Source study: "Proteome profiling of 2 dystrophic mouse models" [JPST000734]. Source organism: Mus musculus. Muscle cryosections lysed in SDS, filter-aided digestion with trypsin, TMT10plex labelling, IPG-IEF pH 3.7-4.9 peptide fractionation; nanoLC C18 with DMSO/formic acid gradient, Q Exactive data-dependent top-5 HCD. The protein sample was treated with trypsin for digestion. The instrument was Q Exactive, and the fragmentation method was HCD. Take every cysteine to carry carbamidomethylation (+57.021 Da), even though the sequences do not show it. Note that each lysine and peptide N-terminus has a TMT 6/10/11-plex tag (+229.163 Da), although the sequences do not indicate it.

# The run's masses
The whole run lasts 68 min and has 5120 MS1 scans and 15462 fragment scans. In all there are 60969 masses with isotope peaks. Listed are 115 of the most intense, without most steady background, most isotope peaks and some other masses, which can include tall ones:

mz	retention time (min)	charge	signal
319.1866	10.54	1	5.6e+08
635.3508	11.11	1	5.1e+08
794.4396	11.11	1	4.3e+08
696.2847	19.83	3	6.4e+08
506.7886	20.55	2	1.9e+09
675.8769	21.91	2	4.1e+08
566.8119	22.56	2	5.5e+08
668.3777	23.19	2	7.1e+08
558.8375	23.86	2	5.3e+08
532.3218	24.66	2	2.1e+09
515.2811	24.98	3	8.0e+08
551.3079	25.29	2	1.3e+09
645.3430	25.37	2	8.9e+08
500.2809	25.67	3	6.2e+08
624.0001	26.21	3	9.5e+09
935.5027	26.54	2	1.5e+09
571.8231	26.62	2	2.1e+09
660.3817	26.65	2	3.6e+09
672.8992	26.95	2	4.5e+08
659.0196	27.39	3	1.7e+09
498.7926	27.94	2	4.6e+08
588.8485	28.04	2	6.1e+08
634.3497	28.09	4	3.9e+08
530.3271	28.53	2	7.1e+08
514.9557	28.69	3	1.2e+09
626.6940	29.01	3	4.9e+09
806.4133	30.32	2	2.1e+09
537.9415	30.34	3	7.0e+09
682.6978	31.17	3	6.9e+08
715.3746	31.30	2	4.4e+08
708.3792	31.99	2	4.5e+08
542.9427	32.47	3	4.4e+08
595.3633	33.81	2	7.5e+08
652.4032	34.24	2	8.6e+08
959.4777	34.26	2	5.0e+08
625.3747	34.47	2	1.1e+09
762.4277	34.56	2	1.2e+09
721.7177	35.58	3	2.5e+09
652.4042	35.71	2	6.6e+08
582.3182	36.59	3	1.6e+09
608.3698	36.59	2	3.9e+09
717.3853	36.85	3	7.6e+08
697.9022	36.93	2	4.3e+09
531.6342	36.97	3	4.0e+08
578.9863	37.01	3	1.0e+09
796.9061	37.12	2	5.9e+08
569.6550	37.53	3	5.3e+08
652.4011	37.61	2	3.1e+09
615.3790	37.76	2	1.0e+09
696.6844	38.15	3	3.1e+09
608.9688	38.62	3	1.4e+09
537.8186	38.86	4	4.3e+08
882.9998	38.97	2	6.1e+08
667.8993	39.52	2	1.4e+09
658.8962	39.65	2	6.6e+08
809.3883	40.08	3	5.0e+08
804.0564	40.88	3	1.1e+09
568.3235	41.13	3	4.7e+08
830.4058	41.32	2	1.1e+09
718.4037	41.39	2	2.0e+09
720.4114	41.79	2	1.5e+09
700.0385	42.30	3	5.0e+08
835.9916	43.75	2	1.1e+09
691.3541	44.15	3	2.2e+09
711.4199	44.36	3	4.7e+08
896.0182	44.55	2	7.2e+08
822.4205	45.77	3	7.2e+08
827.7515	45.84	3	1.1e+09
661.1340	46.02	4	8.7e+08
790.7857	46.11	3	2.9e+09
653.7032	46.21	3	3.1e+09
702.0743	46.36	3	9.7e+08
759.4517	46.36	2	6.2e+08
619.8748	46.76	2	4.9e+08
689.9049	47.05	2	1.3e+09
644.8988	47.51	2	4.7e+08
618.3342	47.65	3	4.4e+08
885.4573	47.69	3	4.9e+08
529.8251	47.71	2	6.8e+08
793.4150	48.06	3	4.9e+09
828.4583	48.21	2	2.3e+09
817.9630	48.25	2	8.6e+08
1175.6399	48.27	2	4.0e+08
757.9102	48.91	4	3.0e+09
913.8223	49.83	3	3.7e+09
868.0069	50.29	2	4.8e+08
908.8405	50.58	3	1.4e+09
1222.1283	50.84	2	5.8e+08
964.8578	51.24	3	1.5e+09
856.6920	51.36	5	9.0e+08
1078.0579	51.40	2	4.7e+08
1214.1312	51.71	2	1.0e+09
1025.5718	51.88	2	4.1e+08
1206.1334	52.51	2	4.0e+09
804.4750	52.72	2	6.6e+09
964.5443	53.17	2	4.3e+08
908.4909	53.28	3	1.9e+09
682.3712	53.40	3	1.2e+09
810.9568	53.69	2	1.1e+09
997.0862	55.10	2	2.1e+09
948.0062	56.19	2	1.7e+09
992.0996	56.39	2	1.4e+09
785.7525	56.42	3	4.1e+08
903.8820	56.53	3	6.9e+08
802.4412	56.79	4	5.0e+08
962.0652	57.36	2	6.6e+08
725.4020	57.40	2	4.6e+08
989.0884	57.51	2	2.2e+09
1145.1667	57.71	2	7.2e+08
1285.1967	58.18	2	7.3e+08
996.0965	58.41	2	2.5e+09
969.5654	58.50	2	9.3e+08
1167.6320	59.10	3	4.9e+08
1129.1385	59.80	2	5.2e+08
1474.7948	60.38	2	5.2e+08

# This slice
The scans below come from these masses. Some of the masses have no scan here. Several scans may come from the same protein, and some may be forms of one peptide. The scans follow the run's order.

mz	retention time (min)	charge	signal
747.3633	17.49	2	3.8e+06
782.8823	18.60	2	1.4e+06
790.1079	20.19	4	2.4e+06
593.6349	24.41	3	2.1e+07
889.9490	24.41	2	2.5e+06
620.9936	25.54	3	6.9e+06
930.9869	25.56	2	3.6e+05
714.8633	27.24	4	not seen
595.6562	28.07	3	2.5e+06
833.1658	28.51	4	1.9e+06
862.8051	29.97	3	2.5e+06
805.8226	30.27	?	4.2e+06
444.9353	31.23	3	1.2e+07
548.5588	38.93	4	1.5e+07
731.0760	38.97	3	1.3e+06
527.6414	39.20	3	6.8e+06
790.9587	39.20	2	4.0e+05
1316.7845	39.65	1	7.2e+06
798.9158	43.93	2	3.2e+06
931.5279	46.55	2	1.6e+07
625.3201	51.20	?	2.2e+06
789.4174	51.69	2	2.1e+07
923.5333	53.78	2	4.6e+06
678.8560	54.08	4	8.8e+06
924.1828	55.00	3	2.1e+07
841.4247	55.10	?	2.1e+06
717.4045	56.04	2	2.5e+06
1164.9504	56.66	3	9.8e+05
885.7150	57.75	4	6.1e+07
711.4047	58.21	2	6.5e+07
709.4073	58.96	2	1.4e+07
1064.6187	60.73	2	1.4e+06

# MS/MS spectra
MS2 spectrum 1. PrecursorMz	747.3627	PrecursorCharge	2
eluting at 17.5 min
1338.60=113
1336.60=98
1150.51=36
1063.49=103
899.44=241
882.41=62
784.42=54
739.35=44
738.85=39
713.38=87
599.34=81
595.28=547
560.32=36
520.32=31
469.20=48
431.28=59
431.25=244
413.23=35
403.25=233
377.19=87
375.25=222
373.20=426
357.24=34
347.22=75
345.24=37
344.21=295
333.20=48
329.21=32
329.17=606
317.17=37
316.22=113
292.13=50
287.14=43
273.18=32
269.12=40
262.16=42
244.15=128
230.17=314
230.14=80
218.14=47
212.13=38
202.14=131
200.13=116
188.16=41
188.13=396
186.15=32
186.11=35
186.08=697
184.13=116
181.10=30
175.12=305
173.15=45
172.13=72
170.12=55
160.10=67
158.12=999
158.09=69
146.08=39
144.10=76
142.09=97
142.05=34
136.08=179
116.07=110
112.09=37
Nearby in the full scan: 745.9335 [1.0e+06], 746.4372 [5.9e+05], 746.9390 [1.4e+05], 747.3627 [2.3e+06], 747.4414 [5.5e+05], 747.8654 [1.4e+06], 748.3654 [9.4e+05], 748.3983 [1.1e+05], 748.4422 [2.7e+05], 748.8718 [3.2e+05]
Sequence: NSPANADYQER (confidence 99%)
From: Isoform 2 of LIM domain-binding protein 3 (Ldb3, Q9JKS4-2) (or a close relative)
Ion assignments: 112.09 = imm. R-NH3, 136.08 = imm. Y, 158.09 = y1-NH3, 175.12 = y1, 230.17 = tag ion, 287.14 = y2-NH3, 316.22 = a1, 344.21 = b1, 403.25 = a2, 413.23 = b2-H2O, 431.25 = b2, 469.20 = int(PANAD), 595.28 = y4, 599.34 = b4, 713.38 = b5, 738.85 = parent-NH3 2+, 784.42 = b6, 882.41 = b7-NH3, 899.44 = b7, 1063.49 = y9, 1150.51 = y10

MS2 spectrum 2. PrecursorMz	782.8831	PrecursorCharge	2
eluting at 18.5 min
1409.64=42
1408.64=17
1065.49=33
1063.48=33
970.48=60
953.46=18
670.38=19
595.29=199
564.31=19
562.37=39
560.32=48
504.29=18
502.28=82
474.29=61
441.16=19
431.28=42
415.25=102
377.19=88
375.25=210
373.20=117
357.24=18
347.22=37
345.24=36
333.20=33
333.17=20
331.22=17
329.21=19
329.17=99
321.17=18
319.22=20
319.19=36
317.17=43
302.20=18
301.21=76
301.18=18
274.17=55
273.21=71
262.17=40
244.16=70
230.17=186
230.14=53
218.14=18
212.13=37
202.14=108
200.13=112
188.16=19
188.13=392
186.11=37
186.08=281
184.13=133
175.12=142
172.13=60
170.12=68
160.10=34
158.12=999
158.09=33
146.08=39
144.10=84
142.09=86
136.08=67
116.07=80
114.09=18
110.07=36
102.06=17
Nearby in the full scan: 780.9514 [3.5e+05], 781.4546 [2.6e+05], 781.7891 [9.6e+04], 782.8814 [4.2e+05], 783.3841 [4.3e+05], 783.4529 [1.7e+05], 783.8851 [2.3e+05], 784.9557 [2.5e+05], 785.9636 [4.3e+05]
Against scan 1, the neutral mass is about 71.04 Da heavier. Recurring here: scan 1's y1, y4 and y9. Moved by the same mass: that scan's b1 to 415.25 (b2 here), b2 to 502.28 (b3 here), b4 to 670.38 (b5 here), b7 to 970.48 (b8 here).
Sequence: ANSPANADYQER (confidence 99%)
From: Isoform 2 of LIM domain-binding protein 3 (Ldb3, Q9JKS4-2) (or a close relative)
Ion assignments: 102.06 = imm. E, 136.08 = imm. Y, 158.09 = y1-NH3, 175.12 = y1, 230.17 = tag ion, 273.21 = a1, 301.21 = b1, 415.25 = b2, 474.29 = a3, 502.28 = b3, 595.29 = y4, 670.38 = b5, 953.46 = b8-NH3, 970.48 = b8, 1063.48 = y9

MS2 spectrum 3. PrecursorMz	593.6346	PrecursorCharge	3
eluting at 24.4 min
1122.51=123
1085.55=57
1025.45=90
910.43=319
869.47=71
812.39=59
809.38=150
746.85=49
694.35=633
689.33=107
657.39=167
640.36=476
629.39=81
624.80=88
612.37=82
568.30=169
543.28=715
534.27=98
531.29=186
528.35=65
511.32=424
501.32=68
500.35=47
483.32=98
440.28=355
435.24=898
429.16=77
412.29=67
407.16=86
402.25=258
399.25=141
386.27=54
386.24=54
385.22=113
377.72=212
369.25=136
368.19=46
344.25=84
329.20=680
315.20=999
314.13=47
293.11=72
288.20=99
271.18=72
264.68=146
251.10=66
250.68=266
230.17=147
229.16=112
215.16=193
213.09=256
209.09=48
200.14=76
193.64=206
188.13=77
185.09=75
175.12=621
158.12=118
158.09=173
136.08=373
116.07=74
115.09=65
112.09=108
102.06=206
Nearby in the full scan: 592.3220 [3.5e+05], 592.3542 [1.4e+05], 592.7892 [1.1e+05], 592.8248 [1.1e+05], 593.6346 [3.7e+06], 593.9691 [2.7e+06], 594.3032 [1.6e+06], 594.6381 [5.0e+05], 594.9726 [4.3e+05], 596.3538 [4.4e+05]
Sequence: RAAEPDTDYENLR (confidence 99%)
From: Ryanodine receptor 1 (Ryr1, E9PZQ0)
Ion assignments: 102.06 = imm. E, 112.09 = imm. R-NH3, 136.08 = imm. Y, 158.09 = y1-NH3, 175.12 = y1, 185.09 = int(PD-CO), 193.64 = b1 2+, 213.09 = int(PD), 229.16 = b2 2+, 230.17 = tag ion, 264.68 = b3 2+, 271.18 = y2-NH3, 288.20 = y2, 293.11 = int(YE), 314.13 = int(PDT), 329.20 = b4 2+, 377.72 = b5 2+, 385.22 = y3-NH3, 386.27 = b1, 402.25 = y3, 407.16 = int(YEN), 429.16 = int(PDTD), 435.24 = b6 2+, 440.28 = b2-NH3, 500.35 = a3, 511.32 = b3-NH3, 528.35 = b3, 531.29 = y4, 534.27 = b8-H2O 2+, 543.28 = b8 2+, 624.80 = b9 2+, 629.39 = a4, 640.36 = b4-NH3, 657.39 = b4, 689.33 = b10 2+, 694.35 = y5, 809.38 = y6, 869.47 = b6, 910.43 = y7, 1025.45 = y8, 1085.55 = b8, 1122.51 = y9

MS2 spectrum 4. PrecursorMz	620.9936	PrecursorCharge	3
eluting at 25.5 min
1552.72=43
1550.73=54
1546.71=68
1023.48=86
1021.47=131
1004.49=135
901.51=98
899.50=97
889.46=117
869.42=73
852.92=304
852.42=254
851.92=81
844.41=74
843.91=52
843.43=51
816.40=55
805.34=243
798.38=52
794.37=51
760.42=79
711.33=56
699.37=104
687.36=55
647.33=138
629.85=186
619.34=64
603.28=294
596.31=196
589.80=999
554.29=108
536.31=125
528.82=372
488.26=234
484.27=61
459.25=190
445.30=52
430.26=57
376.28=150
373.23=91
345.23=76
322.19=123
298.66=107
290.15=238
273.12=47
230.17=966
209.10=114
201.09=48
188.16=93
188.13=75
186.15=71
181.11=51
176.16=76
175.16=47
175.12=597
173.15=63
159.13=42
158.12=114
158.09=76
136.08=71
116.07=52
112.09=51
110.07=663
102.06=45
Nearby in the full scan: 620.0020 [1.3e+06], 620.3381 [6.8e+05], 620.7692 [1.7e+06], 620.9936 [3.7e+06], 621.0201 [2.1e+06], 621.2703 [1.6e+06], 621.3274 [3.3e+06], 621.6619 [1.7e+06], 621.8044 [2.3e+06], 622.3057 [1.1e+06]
Sequence: E[Methyl]DDSDKYCK (confidence 90%)
From: Glycogen debranching enzyme (Agl, F8VPN4)
Ion assignments: 136.08 = imm. Y, 230.17 = tag ion, 345.23 = a1, 373.23 = b1, 376.28 = y1, 488.26 = b2, 528.82 = y4 2+, 536.31 = y2, 603.28 = b3, 629.85 = y6 2+, 687.36 = y7 2+, 699.37 = y3, 805.34 = b5

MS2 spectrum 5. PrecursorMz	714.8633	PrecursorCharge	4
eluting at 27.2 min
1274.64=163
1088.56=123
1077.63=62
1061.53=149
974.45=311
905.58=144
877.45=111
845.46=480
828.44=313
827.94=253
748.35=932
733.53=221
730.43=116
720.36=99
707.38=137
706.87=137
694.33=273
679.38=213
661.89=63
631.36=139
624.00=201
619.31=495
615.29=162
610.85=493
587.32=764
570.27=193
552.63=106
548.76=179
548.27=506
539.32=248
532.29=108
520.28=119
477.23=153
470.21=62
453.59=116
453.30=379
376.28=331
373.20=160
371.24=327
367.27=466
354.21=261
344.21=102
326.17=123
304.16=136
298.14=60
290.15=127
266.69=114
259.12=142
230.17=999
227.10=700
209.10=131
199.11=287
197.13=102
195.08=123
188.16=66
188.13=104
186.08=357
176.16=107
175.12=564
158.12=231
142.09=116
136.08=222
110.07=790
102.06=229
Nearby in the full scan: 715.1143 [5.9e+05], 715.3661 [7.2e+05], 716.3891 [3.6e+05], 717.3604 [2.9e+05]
Sequence: SCAAEPEVEPEAHE[Methyl]GDGDKK (confidence 90%)
From: Hepatoma-derived growth factor (Hdgf, P51859)
Ion assignments: 102.06 = imm. E, 110.07 = imm. H, 230.17 = tag ion, 298.14 = int(AEP), 326.17 = int(PEV), 367.27 = y2 2+, 376.28 = y1, 453.30 = y4 2+, 477.23 = b2, 520.28 = a3, 539.32 = y6 2+, 548.27 = b3, 610.85 = y7 2+, 619.31 = b4, 679.38 = y8 2+, 720.36 = a5, 733.53 = y2, 748.35 = b5, 827.94 = y11 2+, 828.44 = y11 2+ isotope, 905.58 = y4, 974.45 = b7, 1077.63 = y6

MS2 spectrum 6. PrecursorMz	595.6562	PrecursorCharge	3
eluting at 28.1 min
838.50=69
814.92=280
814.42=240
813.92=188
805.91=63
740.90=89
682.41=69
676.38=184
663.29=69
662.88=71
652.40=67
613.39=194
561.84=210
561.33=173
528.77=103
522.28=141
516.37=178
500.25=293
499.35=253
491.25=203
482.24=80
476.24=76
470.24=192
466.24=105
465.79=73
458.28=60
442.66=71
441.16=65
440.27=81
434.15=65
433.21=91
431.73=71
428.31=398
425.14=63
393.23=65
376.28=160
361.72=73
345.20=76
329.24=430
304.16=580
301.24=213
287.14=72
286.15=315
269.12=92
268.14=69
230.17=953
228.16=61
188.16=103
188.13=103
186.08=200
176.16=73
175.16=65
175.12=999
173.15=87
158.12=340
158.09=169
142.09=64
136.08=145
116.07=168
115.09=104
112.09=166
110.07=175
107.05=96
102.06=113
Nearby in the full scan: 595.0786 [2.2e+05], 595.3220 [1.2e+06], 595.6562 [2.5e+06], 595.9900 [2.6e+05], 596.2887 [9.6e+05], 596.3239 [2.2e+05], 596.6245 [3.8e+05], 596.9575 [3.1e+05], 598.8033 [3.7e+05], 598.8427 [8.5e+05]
Sequence: YEKLETEEER selected as M+1 (confidence 99%)
From: Beta-adrenergic receptor kinase 1 (Grk2, Q99MK8)
Ion assignments: 102.06 = imm. E, 112.09 = imm. R-NH3, 136.08 = imm. Y, 158.09 = y1-NH3, 175.12 = y1, 230.17 = tag ion, 286.15 = y2-H2O, 287.14 = y2-NH3, 304.16 = y2, 393.23 = b1, 433.21 = y3, 440.27 = b3 2+, 522.28 = b2, 561.33 = b5 2+, 561.84 = b5 2+ isotope, 663.29 = y5, 676.38 = b7 2+, 740.90 = b8 2+

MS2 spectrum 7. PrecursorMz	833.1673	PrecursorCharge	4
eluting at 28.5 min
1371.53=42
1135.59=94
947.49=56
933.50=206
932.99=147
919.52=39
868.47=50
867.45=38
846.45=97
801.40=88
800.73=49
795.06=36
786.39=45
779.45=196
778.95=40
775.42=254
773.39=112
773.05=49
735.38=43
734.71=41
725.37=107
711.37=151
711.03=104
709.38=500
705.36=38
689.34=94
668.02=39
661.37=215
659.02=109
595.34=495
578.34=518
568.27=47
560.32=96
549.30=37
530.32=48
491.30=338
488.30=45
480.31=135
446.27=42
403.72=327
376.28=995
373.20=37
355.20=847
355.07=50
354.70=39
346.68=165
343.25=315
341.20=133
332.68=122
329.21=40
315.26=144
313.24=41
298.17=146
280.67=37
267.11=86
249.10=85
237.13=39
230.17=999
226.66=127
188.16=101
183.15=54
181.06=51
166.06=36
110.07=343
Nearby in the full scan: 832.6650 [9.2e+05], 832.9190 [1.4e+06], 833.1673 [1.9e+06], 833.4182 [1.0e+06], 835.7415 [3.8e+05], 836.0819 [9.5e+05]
Sequence: LHDNPLTDENKEHEADTANM[Oxidation]SDK selected as M+2 (confidence 98%)
From: N-alpha-acetyltransferase 15, NatA auxiliary subunit (Naa15, Q80UM3)
Ion assignments: 110.07 = imm. H, 230.17 = tag ion, 249.10 = int(EH-H2O), 267.11 = int(EH), 280.67 = y3-H2O 2+, 298.17 = b3 2+, 315.26 = a1, 343.25 = b1, 346.68 = b4-NH3 2+, 355.20 = b4 2+, 376.28 = y1, 403.72 = b5 2+, 480.31 = b2, 491.30 = y2, 560.32 = y3-H2O, 578.34 = y3, 595.34 = b3, 661.37 = y4-CH4SO, 668.02 = b13 3+, 709.38 = b4, 711.03 = b14 3+, 711.37 = b14 3+ isotope, 725.37 = y4, 734.71 = b15 3+, 773.05 = b16 3+, 773.39 = b16 3+ isotope, 775.42 = y5-CH4SO, 846.45 = y6-CH4SO, 868.47 = b11 2+, 919.52 = b6, 932.99 = b12 2+, 933.50 = b12 2+ isotope, 947.49 = y7-CH4SO, 1135.59 = b8

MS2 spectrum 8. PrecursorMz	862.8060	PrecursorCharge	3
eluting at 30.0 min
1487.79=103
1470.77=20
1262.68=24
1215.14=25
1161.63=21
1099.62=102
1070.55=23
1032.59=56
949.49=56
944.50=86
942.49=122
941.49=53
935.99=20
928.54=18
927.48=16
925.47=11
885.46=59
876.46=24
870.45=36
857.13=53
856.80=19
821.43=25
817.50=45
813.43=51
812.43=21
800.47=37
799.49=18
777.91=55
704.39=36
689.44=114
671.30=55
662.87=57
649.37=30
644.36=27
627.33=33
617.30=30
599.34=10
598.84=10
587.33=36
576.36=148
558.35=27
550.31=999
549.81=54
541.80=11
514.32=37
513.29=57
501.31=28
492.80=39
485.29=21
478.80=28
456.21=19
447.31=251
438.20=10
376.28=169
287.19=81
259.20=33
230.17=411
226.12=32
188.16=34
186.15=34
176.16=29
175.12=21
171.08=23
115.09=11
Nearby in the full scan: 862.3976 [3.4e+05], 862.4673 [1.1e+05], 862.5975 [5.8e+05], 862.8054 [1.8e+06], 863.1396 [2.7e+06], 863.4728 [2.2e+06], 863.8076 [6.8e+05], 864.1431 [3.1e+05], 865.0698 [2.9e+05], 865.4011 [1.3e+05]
Sequence: GPENKDPQTESQQLEAK (confidence 99%)
From: BAG family molecular chaperone regulator 3 (Bag3, Q9JLV1)
Ion assignments: 226.12 = int(PQ), 230.17 = tag ion, 259.20 = a1, 287.19 = b1, 376.28 = y1, 447.31 = y2, 456.21 = int(PQTE), 485.29 = a3, 492.80 = b5 2+, 513.29 = b3, 550.31 = b6 2+, 558.35 = y3-H2O, 576.36 = y3, 587.33 = int(NKD), 598.84 = b7 2+, 599.34 = a4, 627.33 = b4, 662.87 = b8 2+, 671.30 = int(PQTESQ), 689.44 = y4, 704.39 = b9-H2O 2+, 777.91 = b10 2+, 799.49 = y5-H2O, 800.47 = y5-NH3, 812.43 = b11-H2O 2+, 813.43 = int(PENKD), 817.50 = y5, 821.43 = b11 2+, 856.80 = parent-H2O 3+, 857.13 = parent-NH3 3+, 876.46 = b12-H2O 2+, 885.46 = b12 2+, 928.54 = y6-NH3, 949.49 = b13 2+, 1032.59 = y7, 1070.55 = b15 2+, 1099.62 = b6, 1161.63 = y8, 1262.68 = y9, 1470.77 = y11-NH3, 1487.79 = y11

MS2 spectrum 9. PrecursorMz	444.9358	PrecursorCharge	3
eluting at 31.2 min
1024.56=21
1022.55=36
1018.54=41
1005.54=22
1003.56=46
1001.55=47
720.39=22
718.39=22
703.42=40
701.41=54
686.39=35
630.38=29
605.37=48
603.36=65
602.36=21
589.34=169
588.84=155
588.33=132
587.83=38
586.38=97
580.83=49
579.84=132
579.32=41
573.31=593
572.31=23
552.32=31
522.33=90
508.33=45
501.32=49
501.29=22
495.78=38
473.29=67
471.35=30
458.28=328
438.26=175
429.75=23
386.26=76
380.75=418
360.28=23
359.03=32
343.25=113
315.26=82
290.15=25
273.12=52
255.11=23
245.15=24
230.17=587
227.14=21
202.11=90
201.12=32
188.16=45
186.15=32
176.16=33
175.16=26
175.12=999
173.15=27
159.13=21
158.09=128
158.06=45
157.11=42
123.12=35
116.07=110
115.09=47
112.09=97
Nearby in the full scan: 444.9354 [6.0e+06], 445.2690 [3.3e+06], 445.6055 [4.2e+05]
Sequence: LDDIKDR (confidence 99%)
From: Serine/threonine-protein kinase N2 (Pkn2, Q8BWW9) (or a close relative)
Ion assignments: 112.09 = imm. R-NH3, 157.11 = y1-H2O, 158.09 = y1-NH3, 175.12 = y1, 230.17 = tag ion, 273.12 = y2-NH3, 290.15 = y2, 315.26 = a1, 343.25 = b1, 380.75 = y4 2+, 429.75 = y5-NH3 2+, 438.26 = y5 2+, 458.28 = b2, 471.35 = int(IK), 473.29 = int(KD), 495.78 = y6 2+, 522.33 = b5 2+, 573.31 = b3, 579.84 = b6 2+, 586.38 = int(DIK), 630.38 = y3-NH3, 686.39 = b4, 701.41 = int(DDIK)

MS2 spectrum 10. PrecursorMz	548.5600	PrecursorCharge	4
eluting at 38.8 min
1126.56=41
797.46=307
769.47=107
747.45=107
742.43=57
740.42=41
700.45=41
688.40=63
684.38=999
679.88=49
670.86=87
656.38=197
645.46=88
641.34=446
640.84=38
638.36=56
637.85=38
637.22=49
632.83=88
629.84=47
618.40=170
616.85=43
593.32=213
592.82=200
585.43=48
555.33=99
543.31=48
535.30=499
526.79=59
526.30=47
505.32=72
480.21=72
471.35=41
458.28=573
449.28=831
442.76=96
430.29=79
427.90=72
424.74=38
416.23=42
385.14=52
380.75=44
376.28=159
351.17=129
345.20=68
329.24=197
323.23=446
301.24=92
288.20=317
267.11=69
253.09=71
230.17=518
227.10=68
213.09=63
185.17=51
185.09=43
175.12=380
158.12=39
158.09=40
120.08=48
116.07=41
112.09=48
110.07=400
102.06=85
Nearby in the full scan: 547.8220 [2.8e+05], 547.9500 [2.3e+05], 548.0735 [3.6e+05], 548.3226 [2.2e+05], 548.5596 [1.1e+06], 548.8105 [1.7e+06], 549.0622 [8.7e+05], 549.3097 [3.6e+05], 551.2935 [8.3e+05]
Sequence: VEPEILPDGDHDLKR (confidence 99%)
From: Fructose-bisphosphate aldolase A (Aldoa, P05064) (or a close relative)
Ion assignments: 102.06 = imm. E, 110.07 = imm. H, 112.09 = imm. R-NH3, 158.09 = y1-NH3, 175.12 = y1, 185.09 = int(PD-CO), 213.09 = int(PD), 227.10 = int(EP), 230.17 = tag ion, 253.09 = int(DH), 301.24 = a1, 323.23 = y3 2+, 329.24 = b1, 380.75 = y4 2+, 385.14 = int(PDGD), 427.90 = y9 3+, 430.29 = a2, 449.28 = y5 2+, 458.28 = b2, 471.35 = int(LK), 526.30 = y7-H2O 2+, 526.79 = y7-H2O 2+ isotope, 535.30 = y7 2+, 555.33 = b3, 592.82 = y8 2+, 593.32 = y8 2+ isotope, 632.83 = y9-NH3 2+, 637.22 = int(PDGDHD), 641.34 = y9 2+, 645.46 = y3, 656.38 = a4, 684.38 = b4, 769.47 = a5, 797.46 = b5

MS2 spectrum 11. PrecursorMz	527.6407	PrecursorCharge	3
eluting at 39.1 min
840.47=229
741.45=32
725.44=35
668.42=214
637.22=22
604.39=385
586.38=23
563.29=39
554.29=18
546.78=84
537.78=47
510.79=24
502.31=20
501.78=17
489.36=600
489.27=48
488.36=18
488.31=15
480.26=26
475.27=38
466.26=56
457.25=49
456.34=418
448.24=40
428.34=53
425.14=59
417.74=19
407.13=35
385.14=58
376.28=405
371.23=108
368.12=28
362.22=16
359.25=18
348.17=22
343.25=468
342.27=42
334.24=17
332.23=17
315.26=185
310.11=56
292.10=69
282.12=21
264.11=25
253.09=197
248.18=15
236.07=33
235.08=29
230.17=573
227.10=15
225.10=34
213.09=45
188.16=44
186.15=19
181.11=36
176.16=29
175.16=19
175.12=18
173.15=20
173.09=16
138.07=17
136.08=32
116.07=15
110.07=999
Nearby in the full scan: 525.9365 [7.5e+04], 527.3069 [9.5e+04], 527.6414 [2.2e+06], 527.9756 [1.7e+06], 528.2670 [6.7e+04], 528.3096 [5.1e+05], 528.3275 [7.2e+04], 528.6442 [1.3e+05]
Sequence: ILPDGDHDLK (confidence 99%)
From: Fructose-bisphosphate aldolase A (Aldoa, P05064) (or a close relative)
Ion assignments: 110.07 = imm. H, 213.09 = int(PD), 225.10 = int(DH-CO), 230.17 = tag ion, 253.09 = int(DH), 310.11 = int(GDH), 315.26 = a1, 343.25 = b1, 359.25 = y1-NH3, 362.22 = y4-H2O 2+, 368.12 = int(DHD), 371.23 = y4 2+, 376.28 = y1, 385.14 = int(PDGD), 425.14 = int(DGDH), 428.34 = a2, 448.24 = y6-H2O 2+, 456.34 = b2, 457.25 = y6 2+, 480.26 = b7-H2O 2+, 489.27 = b7 2+, 489.36 = y2, 537.78 = b8-H2O 2+, 546.78 = b8 2+, 554.29 = y8-H2O 2+, 563.29 = y8 2+, 586.38 = y3-H2O, 604.39 = y3, 637.22 = int(PDGDHD), 668.42 = b4, 725.44 = b5, 741.45 = y4, 840.47 = b6

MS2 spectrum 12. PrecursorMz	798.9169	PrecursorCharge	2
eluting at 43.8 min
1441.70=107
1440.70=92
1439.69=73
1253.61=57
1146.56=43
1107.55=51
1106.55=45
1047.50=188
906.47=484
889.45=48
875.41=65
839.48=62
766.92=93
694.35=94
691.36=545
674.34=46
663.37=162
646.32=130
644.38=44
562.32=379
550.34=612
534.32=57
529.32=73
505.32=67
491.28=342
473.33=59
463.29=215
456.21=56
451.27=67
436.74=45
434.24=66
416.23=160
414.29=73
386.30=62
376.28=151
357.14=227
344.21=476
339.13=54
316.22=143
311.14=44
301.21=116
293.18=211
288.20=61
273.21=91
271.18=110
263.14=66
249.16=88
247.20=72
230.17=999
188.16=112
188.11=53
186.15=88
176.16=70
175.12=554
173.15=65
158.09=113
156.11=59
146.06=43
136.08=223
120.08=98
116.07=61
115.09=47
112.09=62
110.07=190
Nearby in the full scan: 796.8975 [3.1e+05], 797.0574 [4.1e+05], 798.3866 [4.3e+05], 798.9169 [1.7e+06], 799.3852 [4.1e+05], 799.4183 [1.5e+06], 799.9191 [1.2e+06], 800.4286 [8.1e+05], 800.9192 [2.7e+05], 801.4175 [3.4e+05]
Sequence: NFAEPGSDVYLR (confidence 99%)
From: Glycogen debranching enzyme (Agl, F8VPN4)
Ion assignments: 112.09 = imm. R-NH3, 120.08 = imm. F, 136.08 = imm. Y, 158.09 = y1-NH3, 175.12 = y1, 230.17 = tag ion, 263.14 = int(VY), 271.18 = y2-NH3, 288.20 = y2, 316.22 = a1, 344.21 = b1, 357.14 = int(PGSD), 434.24 = y3-NH3, 451.27 = y3, 456.21 = int(PGSDV), 463.29 = a2, 491.28 = b2, 534.32 = a3, 550.34 = y4, 562.32 = b3, 663.37 = a4, 674.34 = b4-NH3, 691.36 = b4, 889.45 = y8-NH3, 906.47 = y8, 1047.50 = b8, 1106.55 = y10, 1107.55 = y10 isotope, 1146.56 = b9, 1253.61 = y11

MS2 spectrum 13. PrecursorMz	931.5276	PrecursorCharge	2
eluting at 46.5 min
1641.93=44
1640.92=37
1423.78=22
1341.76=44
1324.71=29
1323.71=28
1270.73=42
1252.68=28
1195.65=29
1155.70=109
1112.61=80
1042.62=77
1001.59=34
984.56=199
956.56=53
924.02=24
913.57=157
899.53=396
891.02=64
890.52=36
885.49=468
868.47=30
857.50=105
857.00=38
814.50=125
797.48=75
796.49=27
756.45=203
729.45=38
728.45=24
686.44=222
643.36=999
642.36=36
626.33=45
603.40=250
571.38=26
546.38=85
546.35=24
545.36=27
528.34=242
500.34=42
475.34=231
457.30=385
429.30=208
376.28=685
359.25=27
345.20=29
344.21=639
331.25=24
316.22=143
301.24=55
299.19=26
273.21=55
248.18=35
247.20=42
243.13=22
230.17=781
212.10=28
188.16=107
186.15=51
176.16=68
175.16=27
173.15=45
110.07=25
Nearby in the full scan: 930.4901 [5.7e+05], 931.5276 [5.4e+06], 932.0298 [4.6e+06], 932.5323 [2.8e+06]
Sequence: NLADLEVQM[Oxidation]GAVK (confidence 99%)
From: ATP-binding cassette sub-family C member 9 (Abcc9, P70170)
Ion assignments: 230.17 = tag ion, 243.13 = int(LE), 316.22 = a1, 344.21 = b1, 359.25 = y1-NH3, 376.28 = y1, 429.30 = a2, 457.30 = b2, 475.34 = y2, 500.34 = a3, 528.34 = b3, 546.38 = y3, 603.40 = y4, 626.33 = b4-NH3, 643.36 = b4, 686.44 = y5-CH4SO, 728.45 = a5, 756.45 = b5, 814.50 = y6-CH4SO, 857.50 = a6, 868.47 = b6-NH3, 885.49 = b6, 899.53 = parent-CH4SO 2+, 913.57 = y7-CH4SO, 956.56 = a7, 984.56 = b7, 1042.62 = y8-CH4SO, 1112.61 = b8, 1155.70 = y9-CH4SO, 1195.65 = b9-CH4SO, 1252.68 = b10-CH4SO, 1270.73 = y10-CH4SO, 1323.71 = b11-CH4SO, 1324.71 = b11-CH4SO isotope, 1341.76 = y11-CH4SO

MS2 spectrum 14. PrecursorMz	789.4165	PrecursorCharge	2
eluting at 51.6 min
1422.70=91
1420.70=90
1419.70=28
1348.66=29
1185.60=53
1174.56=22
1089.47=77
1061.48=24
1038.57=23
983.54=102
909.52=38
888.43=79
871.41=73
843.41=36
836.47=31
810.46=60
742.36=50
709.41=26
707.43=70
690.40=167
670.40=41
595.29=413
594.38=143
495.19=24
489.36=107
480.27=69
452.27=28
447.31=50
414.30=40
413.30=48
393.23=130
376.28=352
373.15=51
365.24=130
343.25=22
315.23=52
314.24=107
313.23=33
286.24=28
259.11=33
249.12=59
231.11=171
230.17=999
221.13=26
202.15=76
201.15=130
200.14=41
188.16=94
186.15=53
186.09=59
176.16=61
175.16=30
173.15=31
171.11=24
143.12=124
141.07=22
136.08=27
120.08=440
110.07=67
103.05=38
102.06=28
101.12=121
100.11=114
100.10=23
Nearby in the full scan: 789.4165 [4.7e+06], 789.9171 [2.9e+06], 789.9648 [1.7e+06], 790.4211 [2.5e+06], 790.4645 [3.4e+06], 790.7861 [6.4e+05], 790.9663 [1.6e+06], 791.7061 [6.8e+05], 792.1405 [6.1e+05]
Sequence: YSDFEW[Dioxidation]LK (confidence 90%)
From: Sorting nexin-12 (Snx12, O70493)
Ion assignments: 102.06 = imm. E, 120.08 = imm. F, 136.08 = imm. Y, 230.17 = tag ion, 365.24 = a1, 376.28 = y1, 393.23 = b1, 452.27 = a2, 480.27 = b2, 489.36 = y2, 495.19 = int(FEW[Dioxidation]), 595.29 = b3, 690.40 = y3-NH3, 707.43 = y3, 742.36 = b4, 836.47 = y4, 843.41 = a5, 871.41 = b5, 983.54 = y5, 1061.48 = a6, 1089.47 = b6, 1185.60 = y7

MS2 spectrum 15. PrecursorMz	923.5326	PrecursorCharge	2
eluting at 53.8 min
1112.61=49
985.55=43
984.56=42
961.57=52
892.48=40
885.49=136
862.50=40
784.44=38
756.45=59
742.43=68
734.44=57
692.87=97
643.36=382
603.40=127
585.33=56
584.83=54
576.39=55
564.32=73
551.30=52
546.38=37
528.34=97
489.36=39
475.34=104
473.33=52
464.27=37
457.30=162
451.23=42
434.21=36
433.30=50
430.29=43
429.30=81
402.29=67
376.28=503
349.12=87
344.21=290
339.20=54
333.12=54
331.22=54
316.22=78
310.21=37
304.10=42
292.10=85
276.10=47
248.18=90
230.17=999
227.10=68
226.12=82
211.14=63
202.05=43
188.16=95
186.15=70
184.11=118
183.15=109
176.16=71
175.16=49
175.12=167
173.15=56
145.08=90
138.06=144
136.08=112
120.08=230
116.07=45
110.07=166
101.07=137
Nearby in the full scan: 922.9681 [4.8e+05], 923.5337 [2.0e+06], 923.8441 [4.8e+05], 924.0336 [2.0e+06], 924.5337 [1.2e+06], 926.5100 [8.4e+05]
Relative to scan 13, the neutral mass is about 15.99 Da lighter. Recurring here: that scan's b5, b6, b7, b8, y1, y2, y3 and y4.
Sequence: NLADLEVQMGAVK (confidence 99%)
From: ATP-binding cassette sub-family C member 9 (Abcc9, P70170)
Ion assignments: 101.07 = imm. Q, 230.17 = tag ion, 316.22 = a1, 344.21 = b1, 376.28 = y1, 429.30 = a2, 457.30 = b2, 475.34 = y2, 528.34 = b3, 546.38 = y3, 603.40 = y4, 643.36 = b4, 734.44 = y5, 756.45 = b5, 862.50 = y6, 885.49 = b6, 961.57 = y7, 984.56 = b7, 985.55 = b7 isotope, 1112.61 = b8

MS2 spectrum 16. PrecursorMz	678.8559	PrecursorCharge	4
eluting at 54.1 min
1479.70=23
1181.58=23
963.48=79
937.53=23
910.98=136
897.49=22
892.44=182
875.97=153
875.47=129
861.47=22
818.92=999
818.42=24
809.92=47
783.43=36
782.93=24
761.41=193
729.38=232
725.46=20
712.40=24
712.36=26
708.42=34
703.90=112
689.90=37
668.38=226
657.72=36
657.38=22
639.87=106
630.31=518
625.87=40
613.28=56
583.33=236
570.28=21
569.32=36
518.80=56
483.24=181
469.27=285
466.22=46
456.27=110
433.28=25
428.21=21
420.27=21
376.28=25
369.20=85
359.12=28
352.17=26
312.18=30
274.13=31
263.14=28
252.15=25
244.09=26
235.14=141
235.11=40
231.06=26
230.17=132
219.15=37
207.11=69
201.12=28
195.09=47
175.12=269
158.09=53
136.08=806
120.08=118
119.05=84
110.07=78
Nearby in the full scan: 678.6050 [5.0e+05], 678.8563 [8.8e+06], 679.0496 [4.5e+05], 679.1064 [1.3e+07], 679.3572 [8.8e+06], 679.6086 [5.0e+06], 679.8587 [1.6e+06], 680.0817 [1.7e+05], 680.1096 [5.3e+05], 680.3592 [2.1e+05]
Sequence: PELRPDVELGADDLAYVFNGHR (confidence 99%)
From: Ryanodine receptor 1 (Ryr1, E9PZQ0)
Ion assignments: 110.07 = imm. H, 120.08 = imm. F, 136.08 = imm. Y, 158.09 = y1-NH3, 175.12 = y1, 195.09 = int(GH), 207.11 = int(AY-CO), 230.17 = tag ion, 231.06 = int(DD), 235.11 = int(AY), 235.14 = int(YV-CO), 244.09 = int(GAD), 263.14 = int(YV), 312.18 = y2, 352.17 = y3-NH3, 359.12 = int(GADD), 369.20 = y3, 456.27 = b2, 466.22 = y4-NH3, 469.27 = b6 2+, 483.24 = y4, 518.80 = b7 2+, 583.33 = b8 2+, 613.28 = y5-NH3, 630.31 = y5, 639.87 = b9 2+, 668.38 = b10 2+, 703.90 = b11 2+, 708.42 = b4-NH3, 712.36 = y6-NH3, 725.46 = b4, 729.38 = y6, 761.41 = b12 2+, 809.92 = b13-H2O 2+, 818.92 = b13 2+, 875.47 = b14 2+, 875.97 = b14 2+ isotope, 892.44 = y7, 910.98 = b15 2+, 937.53 = b6, 963.48 = y8

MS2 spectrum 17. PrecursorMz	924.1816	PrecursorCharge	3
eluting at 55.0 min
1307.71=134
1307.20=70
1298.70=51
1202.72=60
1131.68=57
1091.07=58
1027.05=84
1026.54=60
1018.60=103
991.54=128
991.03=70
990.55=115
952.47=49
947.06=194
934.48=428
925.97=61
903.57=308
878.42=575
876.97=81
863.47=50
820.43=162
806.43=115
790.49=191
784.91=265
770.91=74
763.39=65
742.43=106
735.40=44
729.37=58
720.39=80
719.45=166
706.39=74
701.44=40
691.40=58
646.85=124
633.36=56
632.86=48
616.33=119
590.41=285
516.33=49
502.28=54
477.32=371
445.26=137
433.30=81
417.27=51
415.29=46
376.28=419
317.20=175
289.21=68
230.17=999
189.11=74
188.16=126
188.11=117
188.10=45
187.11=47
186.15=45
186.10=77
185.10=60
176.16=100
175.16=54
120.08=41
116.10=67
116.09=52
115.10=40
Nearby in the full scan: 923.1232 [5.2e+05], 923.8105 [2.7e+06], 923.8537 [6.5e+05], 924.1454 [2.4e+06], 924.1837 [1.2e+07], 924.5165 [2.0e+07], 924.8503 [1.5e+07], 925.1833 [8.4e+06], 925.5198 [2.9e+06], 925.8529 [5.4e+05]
Sequence: SQGNFDGKFEALDLAELTK (confidence 99%)
From: FUN14 domain-containing protein 2 (Fundc2, Q9D6K8)
Ion assignments: 120.08 = imm. F, 230.17 = tag ion, 289.21 = a1, 317.20 = b1, 376.28 = y1, 415.29 = int(GK), 417.27 = a2, 445.26 = b2, 477.32 = y2, 502.28 = b3, 590.41 = y3, 616.33 = b4, 646.85 = b8 2+, 691.40 = int(GKFE), 701.44 = y4-H2O, 719.45 = y4, 720.39 = b9 2+, 735.40 = a5, 763.39 = b5, 784.91 = b10 2+, 790.49 = y5, 820.43 = b11 2+, 876.97 = b12 2+, 878.42 = b6, 903.57 = y6, 925.97 = b13-NH3 2+, 934.48 = b13 2+, 947.06 = y13 2+, 991.03 = b14 2+, 1018.60 = y7, 1026.54 = b15 2+, 1027.05 = b15 2+ isotope, 1091.07 = b16 2+, 1131.68 = y8, 1202.72 = y9

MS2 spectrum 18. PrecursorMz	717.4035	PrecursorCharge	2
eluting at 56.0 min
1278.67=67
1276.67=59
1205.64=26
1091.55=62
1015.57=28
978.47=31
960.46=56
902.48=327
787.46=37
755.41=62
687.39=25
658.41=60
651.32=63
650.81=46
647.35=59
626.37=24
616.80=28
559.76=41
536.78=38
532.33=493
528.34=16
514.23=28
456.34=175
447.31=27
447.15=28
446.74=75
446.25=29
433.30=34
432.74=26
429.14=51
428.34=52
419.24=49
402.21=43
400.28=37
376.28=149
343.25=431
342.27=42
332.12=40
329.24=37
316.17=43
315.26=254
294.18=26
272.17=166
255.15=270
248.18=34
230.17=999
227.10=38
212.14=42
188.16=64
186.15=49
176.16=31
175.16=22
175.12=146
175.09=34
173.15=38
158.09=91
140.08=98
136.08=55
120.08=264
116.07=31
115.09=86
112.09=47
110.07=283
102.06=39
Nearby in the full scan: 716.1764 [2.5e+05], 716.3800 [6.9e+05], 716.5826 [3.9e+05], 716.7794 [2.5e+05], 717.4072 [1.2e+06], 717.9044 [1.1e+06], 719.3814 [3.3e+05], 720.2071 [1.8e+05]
Sequence: IIW[Oxidation]EDIFPR (confidence 90%)
From: Glycogen debranching enzyme (Agl, F8VPN4)
Ion assignments: 102.06 = imm. E, 112.09 = imm. R-NH3, 120.08 = imm. F, 158.09 = y1-NH3, 175.12 = y1, 230.17 = tag ion, 255.15 = y2-NH3, 272.17 = y2, 315.26 = a1, 316.17 = int(IW[Oxidation]), 332.12 = int(W[Oxidation]E), 343.25 = b1, 402.21 = y3-NH3, 419.24 = y3, 428.34 = a2, 429.14 = int(W[Oxidation]ED-H2O), 447.15 = int(W[Oxidation]ED), 456.34 = b2, 532.33 = y4, 647.35 = y5, 658.41 = b3, 787.46 = b4, 902.48 = b5, 960.46 = y7-H2O, 978.47 = y7, 1015.57 = b6, 1091.55 = y8

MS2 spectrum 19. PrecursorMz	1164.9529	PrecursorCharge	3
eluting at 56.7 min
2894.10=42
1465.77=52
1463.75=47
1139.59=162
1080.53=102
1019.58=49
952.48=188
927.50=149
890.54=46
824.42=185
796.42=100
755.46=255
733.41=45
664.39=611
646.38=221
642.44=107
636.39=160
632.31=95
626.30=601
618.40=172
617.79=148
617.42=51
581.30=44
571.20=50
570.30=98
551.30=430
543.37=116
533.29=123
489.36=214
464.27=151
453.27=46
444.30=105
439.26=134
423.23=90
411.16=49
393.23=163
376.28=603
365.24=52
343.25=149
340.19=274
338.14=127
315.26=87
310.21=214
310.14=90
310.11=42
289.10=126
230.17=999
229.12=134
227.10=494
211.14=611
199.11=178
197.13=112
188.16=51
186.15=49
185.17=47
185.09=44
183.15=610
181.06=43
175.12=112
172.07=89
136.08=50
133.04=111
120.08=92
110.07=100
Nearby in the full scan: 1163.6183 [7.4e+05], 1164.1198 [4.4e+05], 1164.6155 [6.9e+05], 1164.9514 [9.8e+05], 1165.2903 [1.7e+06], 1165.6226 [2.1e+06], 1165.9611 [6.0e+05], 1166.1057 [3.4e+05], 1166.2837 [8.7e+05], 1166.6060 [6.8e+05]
Sequence: unidentified

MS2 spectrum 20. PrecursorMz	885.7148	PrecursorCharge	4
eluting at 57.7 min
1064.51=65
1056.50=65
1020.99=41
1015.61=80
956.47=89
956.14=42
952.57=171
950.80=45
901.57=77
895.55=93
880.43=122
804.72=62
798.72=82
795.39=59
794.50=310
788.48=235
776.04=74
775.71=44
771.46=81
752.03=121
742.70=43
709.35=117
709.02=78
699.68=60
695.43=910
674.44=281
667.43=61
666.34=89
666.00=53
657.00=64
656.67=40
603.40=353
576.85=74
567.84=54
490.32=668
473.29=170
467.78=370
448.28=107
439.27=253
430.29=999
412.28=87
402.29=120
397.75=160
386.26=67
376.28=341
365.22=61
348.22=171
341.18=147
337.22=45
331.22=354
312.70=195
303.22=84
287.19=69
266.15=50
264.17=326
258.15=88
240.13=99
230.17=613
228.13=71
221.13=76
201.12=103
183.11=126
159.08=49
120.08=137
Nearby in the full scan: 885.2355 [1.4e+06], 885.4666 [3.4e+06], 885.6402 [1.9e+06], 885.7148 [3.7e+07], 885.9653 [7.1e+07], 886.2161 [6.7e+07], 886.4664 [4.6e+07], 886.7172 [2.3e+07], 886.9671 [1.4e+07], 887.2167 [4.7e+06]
Sequence: TVPPAVTGVTFLSGGQSEEEASINLNAINK with a calcium ion in place of two protons (+37.947 Da) (unlocalised) (confidence 90%)
From: Fructose-bisphosphate aldolase A (Aldoa, P05064)
Ion assignments: 120.08 = imm. F, 159.08 = int(TG), 183.11 = int(VT-H2O), 201.12 = int(VT), 228.13 = int(IN), 230.17 = tag ion, 240.13 = int(VTG-H2O), 258.15 = int(VTG), 266.15 = int(PPA), 303.22 = a1, 331.22 = b1, 365.22 = int(VPPA), 376.28 = y1, 402.29 = a2, 412.28 = b2-H2O, 430.29 = b2, 473.29 = y2-NH3, 490.32 = y2, 603.40 = y3, 667.43 = a5, 674.44 = y4, 695.43 = b5, 771.46 = y5-NH3, 788.48 = y5, 794.50 = b6, 895.55 = b7, 901.57 = y6, 952.57 = b8, 1015.61 = y7, 1020.99 = y17 2+, 1064.51 = y18 2+

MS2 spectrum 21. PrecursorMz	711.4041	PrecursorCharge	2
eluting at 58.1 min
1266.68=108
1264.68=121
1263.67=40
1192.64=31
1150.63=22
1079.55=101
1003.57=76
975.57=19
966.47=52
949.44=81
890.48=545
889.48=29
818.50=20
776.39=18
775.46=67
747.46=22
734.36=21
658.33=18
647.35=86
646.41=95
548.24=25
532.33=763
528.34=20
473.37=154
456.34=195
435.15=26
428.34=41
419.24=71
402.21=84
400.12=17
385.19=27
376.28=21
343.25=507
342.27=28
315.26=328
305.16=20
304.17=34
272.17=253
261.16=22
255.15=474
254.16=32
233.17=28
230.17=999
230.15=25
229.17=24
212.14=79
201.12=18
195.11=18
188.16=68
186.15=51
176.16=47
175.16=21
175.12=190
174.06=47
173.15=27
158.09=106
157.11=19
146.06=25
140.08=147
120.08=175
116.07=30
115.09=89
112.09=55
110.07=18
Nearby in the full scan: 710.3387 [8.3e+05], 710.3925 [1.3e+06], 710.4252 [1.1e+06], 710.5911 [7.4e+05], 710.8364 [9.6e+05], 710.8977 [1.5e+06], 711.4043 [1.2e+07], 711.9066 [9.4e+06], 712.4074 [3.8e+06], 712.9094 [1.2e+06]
Relative to scan 18, this peptide measures about 12.00 Da lighter. The peaks in common include scan 18's b1, b2, y1, y2, y3, y4 and y5. Shifted by that mass: that scan's b3 to 646.41, b4 to 775.46, b5 to 890.48, b6 to 1003.57, y7 to 966.47.
Sequence: IIW[Trp->Kynurenin]EDIFPR (confidence 90%)
From: Glycogen debranching enzyme (Agl, F8VPN4)
Ion assignments: 112.09 = imm. R-NH3, 120.08 = imm. F, 157.11 = y1-H2O, 158.09 = y1-NH3, 175.12 = y1, 230.17 = tag ion, 233.17 = int(IF-CO), 254.16 = y2-H2O, 255.15 = y2-NH3, 261.16 = int(IF), 272.17 = y2, 304.17 = int(IW[Trp->Kynurenin]), 315.26 = a1, 343.25 = b1, 402.21 = y3-NH3, 419.24 = y3, 428.34 = a2, 435.15 = int(W[Trp->Kynurenin]ED), 456.34 = b2, 532.33 = y4, 548.24 = int(IW[Trp->Kynurenin]ED), 646.41 = b3, 647.35 = y5, 747.46 = a4, 775.46 = b4, 776.39 = y6, 890.48 = b5, 949.44 = y7-NH3, 966.47 = y7, 975.57 = a6, 1003.57 = b6, 1079.55 = y8, 1150.63 = b7

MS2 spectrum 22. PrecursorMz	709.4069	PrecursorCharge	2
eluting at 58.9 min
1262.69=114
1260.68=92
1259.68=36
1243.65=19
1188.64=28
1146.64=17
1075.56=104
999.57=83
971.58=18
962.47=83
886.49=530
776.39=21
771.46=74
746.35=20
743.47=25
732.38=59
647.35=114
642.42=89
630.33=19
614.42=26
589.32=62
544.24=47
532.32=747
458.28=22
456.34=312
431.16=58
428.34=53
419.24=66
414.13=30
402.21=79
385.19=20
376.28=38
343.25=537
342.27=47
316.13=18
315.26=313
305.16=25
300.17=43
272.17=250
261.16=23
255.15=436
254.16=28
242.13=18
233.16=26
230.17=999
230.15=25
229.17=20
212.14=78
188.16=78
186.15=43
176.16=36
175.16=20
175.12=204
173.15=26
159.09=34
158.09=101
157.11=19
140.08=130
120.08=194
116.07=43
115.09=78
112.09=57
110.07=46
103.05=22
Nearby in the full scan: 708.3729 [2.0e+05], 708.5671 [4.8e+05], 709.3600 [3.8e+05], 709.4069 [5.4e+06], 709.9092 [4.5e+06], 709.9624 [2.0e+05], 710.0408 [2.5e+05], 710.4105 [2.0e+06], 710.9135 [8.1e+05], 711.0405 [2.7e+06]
Compared with scan 21, this peptide measures about 3.99 Da lighter. Shared peaks include scan 21's b1, b2, y1, y2, y3, y4, y5 and y6. Moved by the same mass: that scan's b3 to 642.42, b4 to 771.46, b5 to 886.49, b6 to 999.57, b7 to 1146.64.
Sequence: IIWEDIFPR (confidence 99%)
From: Glycogen debranching enzyme (Agl, F8VPN4)
Ion assignments: 112.09 = imm. R-NH3, 120.08 = imm. F, 157.11 = y1-H2O, 158.09 = y1-NH3, 159.09 = imm. W, 175.12 = y1, 230.17 = tag ion, 233.16 = int(IF-CO), 254.16 = y2-H2O, 255.15 = y2-NH3, 261.16 = int(IF), 272.17 = y2, 300.17 = int(IW), 315.26 = a1, 316.13 = int(WE), 343.25 = b1, 402.21 = y3-NH3, 419.24 = y3, 428.34 = a2, 431.16 = int(WED), 456.34 = b2, 532.32 = y4, 544.24 = int(IWED), 614.42 = a3, 630.33 = y5-NH3, 642.42 = b3, 647.35 = y5, 743.47 = a4, 771.46 = b4, 776.39 = y6, 886.49 = b5, 962.47 = y7, 971.58 = a6, 999.57 = b6, 1075.56 = y8, 1146.64 = b7

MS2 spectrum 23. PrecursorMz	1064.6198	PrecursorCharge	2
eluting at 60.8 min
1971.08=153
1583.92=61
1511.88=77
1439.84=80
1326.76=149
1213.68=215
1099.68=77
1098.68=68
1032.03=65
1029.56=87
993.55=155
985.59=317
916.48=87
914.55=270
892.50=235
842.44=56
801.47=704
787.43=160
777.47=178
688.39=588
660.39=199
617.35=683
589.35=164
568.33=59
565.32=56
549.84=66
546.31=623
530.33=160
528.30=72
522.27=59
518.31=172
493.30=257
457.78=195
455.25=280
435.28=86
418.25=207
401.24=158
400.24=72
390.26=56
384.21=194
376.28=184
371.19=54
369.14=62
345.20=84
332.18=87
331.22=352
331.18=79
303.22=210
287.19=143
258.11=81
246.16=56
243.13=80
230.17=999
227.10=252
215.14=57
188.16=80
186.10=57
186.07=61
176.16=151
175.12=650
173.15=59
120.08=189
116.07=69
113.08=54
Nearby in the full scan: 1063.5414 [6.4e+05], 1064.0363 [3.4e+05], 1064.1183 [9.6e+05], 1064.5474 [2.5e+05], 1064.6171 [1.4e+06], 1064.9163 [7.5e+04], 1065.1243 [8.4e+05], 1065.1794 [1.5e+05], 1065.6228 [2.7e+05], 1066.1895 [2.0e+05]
Sequence: TSQAALLALLEQELIER selected as M+1 (confidence 99%)
From: Serine/threonine-protein phosphatase 4 regulatory subunit 1 (Ppp4r1, Q8K2V1)
Ion assignments: 175.12 = y1, 215.14 = int(LE-CO), 230.17 = tag ion, 243.13 = int(LE), 258.11 = int(EQ), 303.22 = a1, 331.22 = b1, 371.19 = int(LEQ), 390.26 = a2, 400.24 = b2-H2O, 418.25 = b2, 518.31 = a3, 528.30 = b3-H2O, 530.33 = y4, 546.31 = b3, 589.35 = a4, 617.35 = b4, 660.39 = a5, 688.39 = b5, 787.43 = y6, 801.47 = b6, 914.55 = b7, 916.48 = y7, 985.59 = b8, 1029.56 = y8, 1098.68 = b9, 1099.68 = b9 isotope, 1213.68 = y10, 1326.76 = y11, 1439.84 = y12

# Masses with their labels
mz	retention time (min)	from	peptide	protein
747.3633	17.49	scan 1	NSPANADYQER	Ldb3 (or a close relative)
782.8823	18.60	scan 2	ANSPANADYQER	Ldb3 (or a close relative)
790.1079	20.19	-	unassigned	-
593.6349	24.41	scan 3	RAAEPDTDYENLR	Ryr1
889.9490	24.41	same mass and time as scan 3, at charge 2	RAAEPDTDYENLR	Ryr1
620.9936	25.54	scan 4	E[Methyl]DDSDKYCK	Agl
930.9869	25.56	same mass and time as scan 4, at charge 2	E[Methyl]DDSDKYCK	Agl
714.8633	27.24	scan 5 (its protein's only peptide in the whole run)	SCAAEPEVEPEAHE[Methyl]GDGDKK	Hdgf (rests on one peptide)
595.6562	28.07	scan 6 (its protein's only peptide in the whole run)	YEKLETEEER selected as M+1	Grk2 (rests on one peptide)
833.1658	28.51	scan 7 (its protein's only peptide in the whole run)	LHDNPLTDENKEHEADTANM[Oxidation]SDK selected as M+2	Naa15 (rests on one peptide)
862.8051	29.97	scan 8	GPENKDPQTESQQLEAK	Bag3
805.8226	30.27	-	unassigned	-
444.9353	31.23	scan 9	LDDIKDR	Pkn2 (or a close relative)
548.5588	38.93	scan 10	VEPEILPDGDHDLKR	Aldoa (or a close relative)
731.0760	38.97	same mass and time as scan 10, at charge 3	VEPEILPDGDHDLKR	Aldoa (or a close relative)
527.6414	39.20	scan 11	ILPDGDHDLK	Aldoa (or a close relative)
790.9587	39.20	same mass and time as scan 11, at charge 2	ILPDGDHDLK	Aldoa (or a close relative)
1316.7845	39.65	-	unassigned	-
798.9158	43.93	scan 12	NFAEPGSDVYLR	Agl
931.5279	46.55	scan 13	NLADLEVQM[Oxidation]GAVK	Abcc9
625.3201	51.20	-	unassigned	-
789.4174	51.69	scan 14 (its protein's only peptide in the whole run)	YSDFEW[Dioxidation]LK	Snx12 (rests on one peptide)
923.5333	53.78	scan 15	NLADLEVQMGAVK	Abcc9
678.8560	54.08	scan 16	PELRPDVELGADDLAYVFNGHR	Ryr1
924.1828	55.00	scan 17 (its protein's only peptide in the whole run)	SQGNFDGKFEALDLAELTK	Fundc2 (rests on one peptide)
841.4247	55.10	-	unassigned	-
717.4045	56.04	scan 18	IIW[Oxidation]EDIFPR	Agl
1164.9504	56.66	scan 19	unassigned	-
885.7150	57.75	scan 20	TVPPAVTGVTFLSGGQSEEEASINLNAINK with a calcium ion in place of two protons (+37.947 Da) (unlocalised)	Aldoa
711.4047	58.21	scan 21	IIW[Trp->Kynurenin]EDIFPR	Agl
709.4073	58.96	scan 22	IIWEDIFPR	Agl
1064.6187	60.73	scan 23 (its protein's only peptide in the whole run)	TSQAALLALLEQELIER selected as M+1	Ppp4r1 (rests on one peptide)

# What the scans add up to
- Scans 1 and 2: 2 peptides of Isoform 2 of LIM domain-binding protein 3 (Ldb3, Q9JKS4-2). These scans cover residues 110-121 of its 684 residues. Each could also come from a close relative.
- Scans 3 and 16: 2 peptides of Ryanodine receptor 1 (Ryr1, E9PZQ0). These scans cover residues 1108-1129 and 1325-1337 of its 5035 residues.
- Scans 4, 12, 18, 21 and 22: 3 peptides of Glycogen debranching enzyme (Agl, F8VPN4). These scans cover residues 74-82, 287-295 and 470-481 of its 1532 residues.
- Scans 10, 11 and 20: 3 peptides of Fructose-bisphosphate aldolase A (Aldoa, P05064). These scans cover residues 187-201 and 260-289 of its 364 residues. 2 of the peptides could also come from a close relative.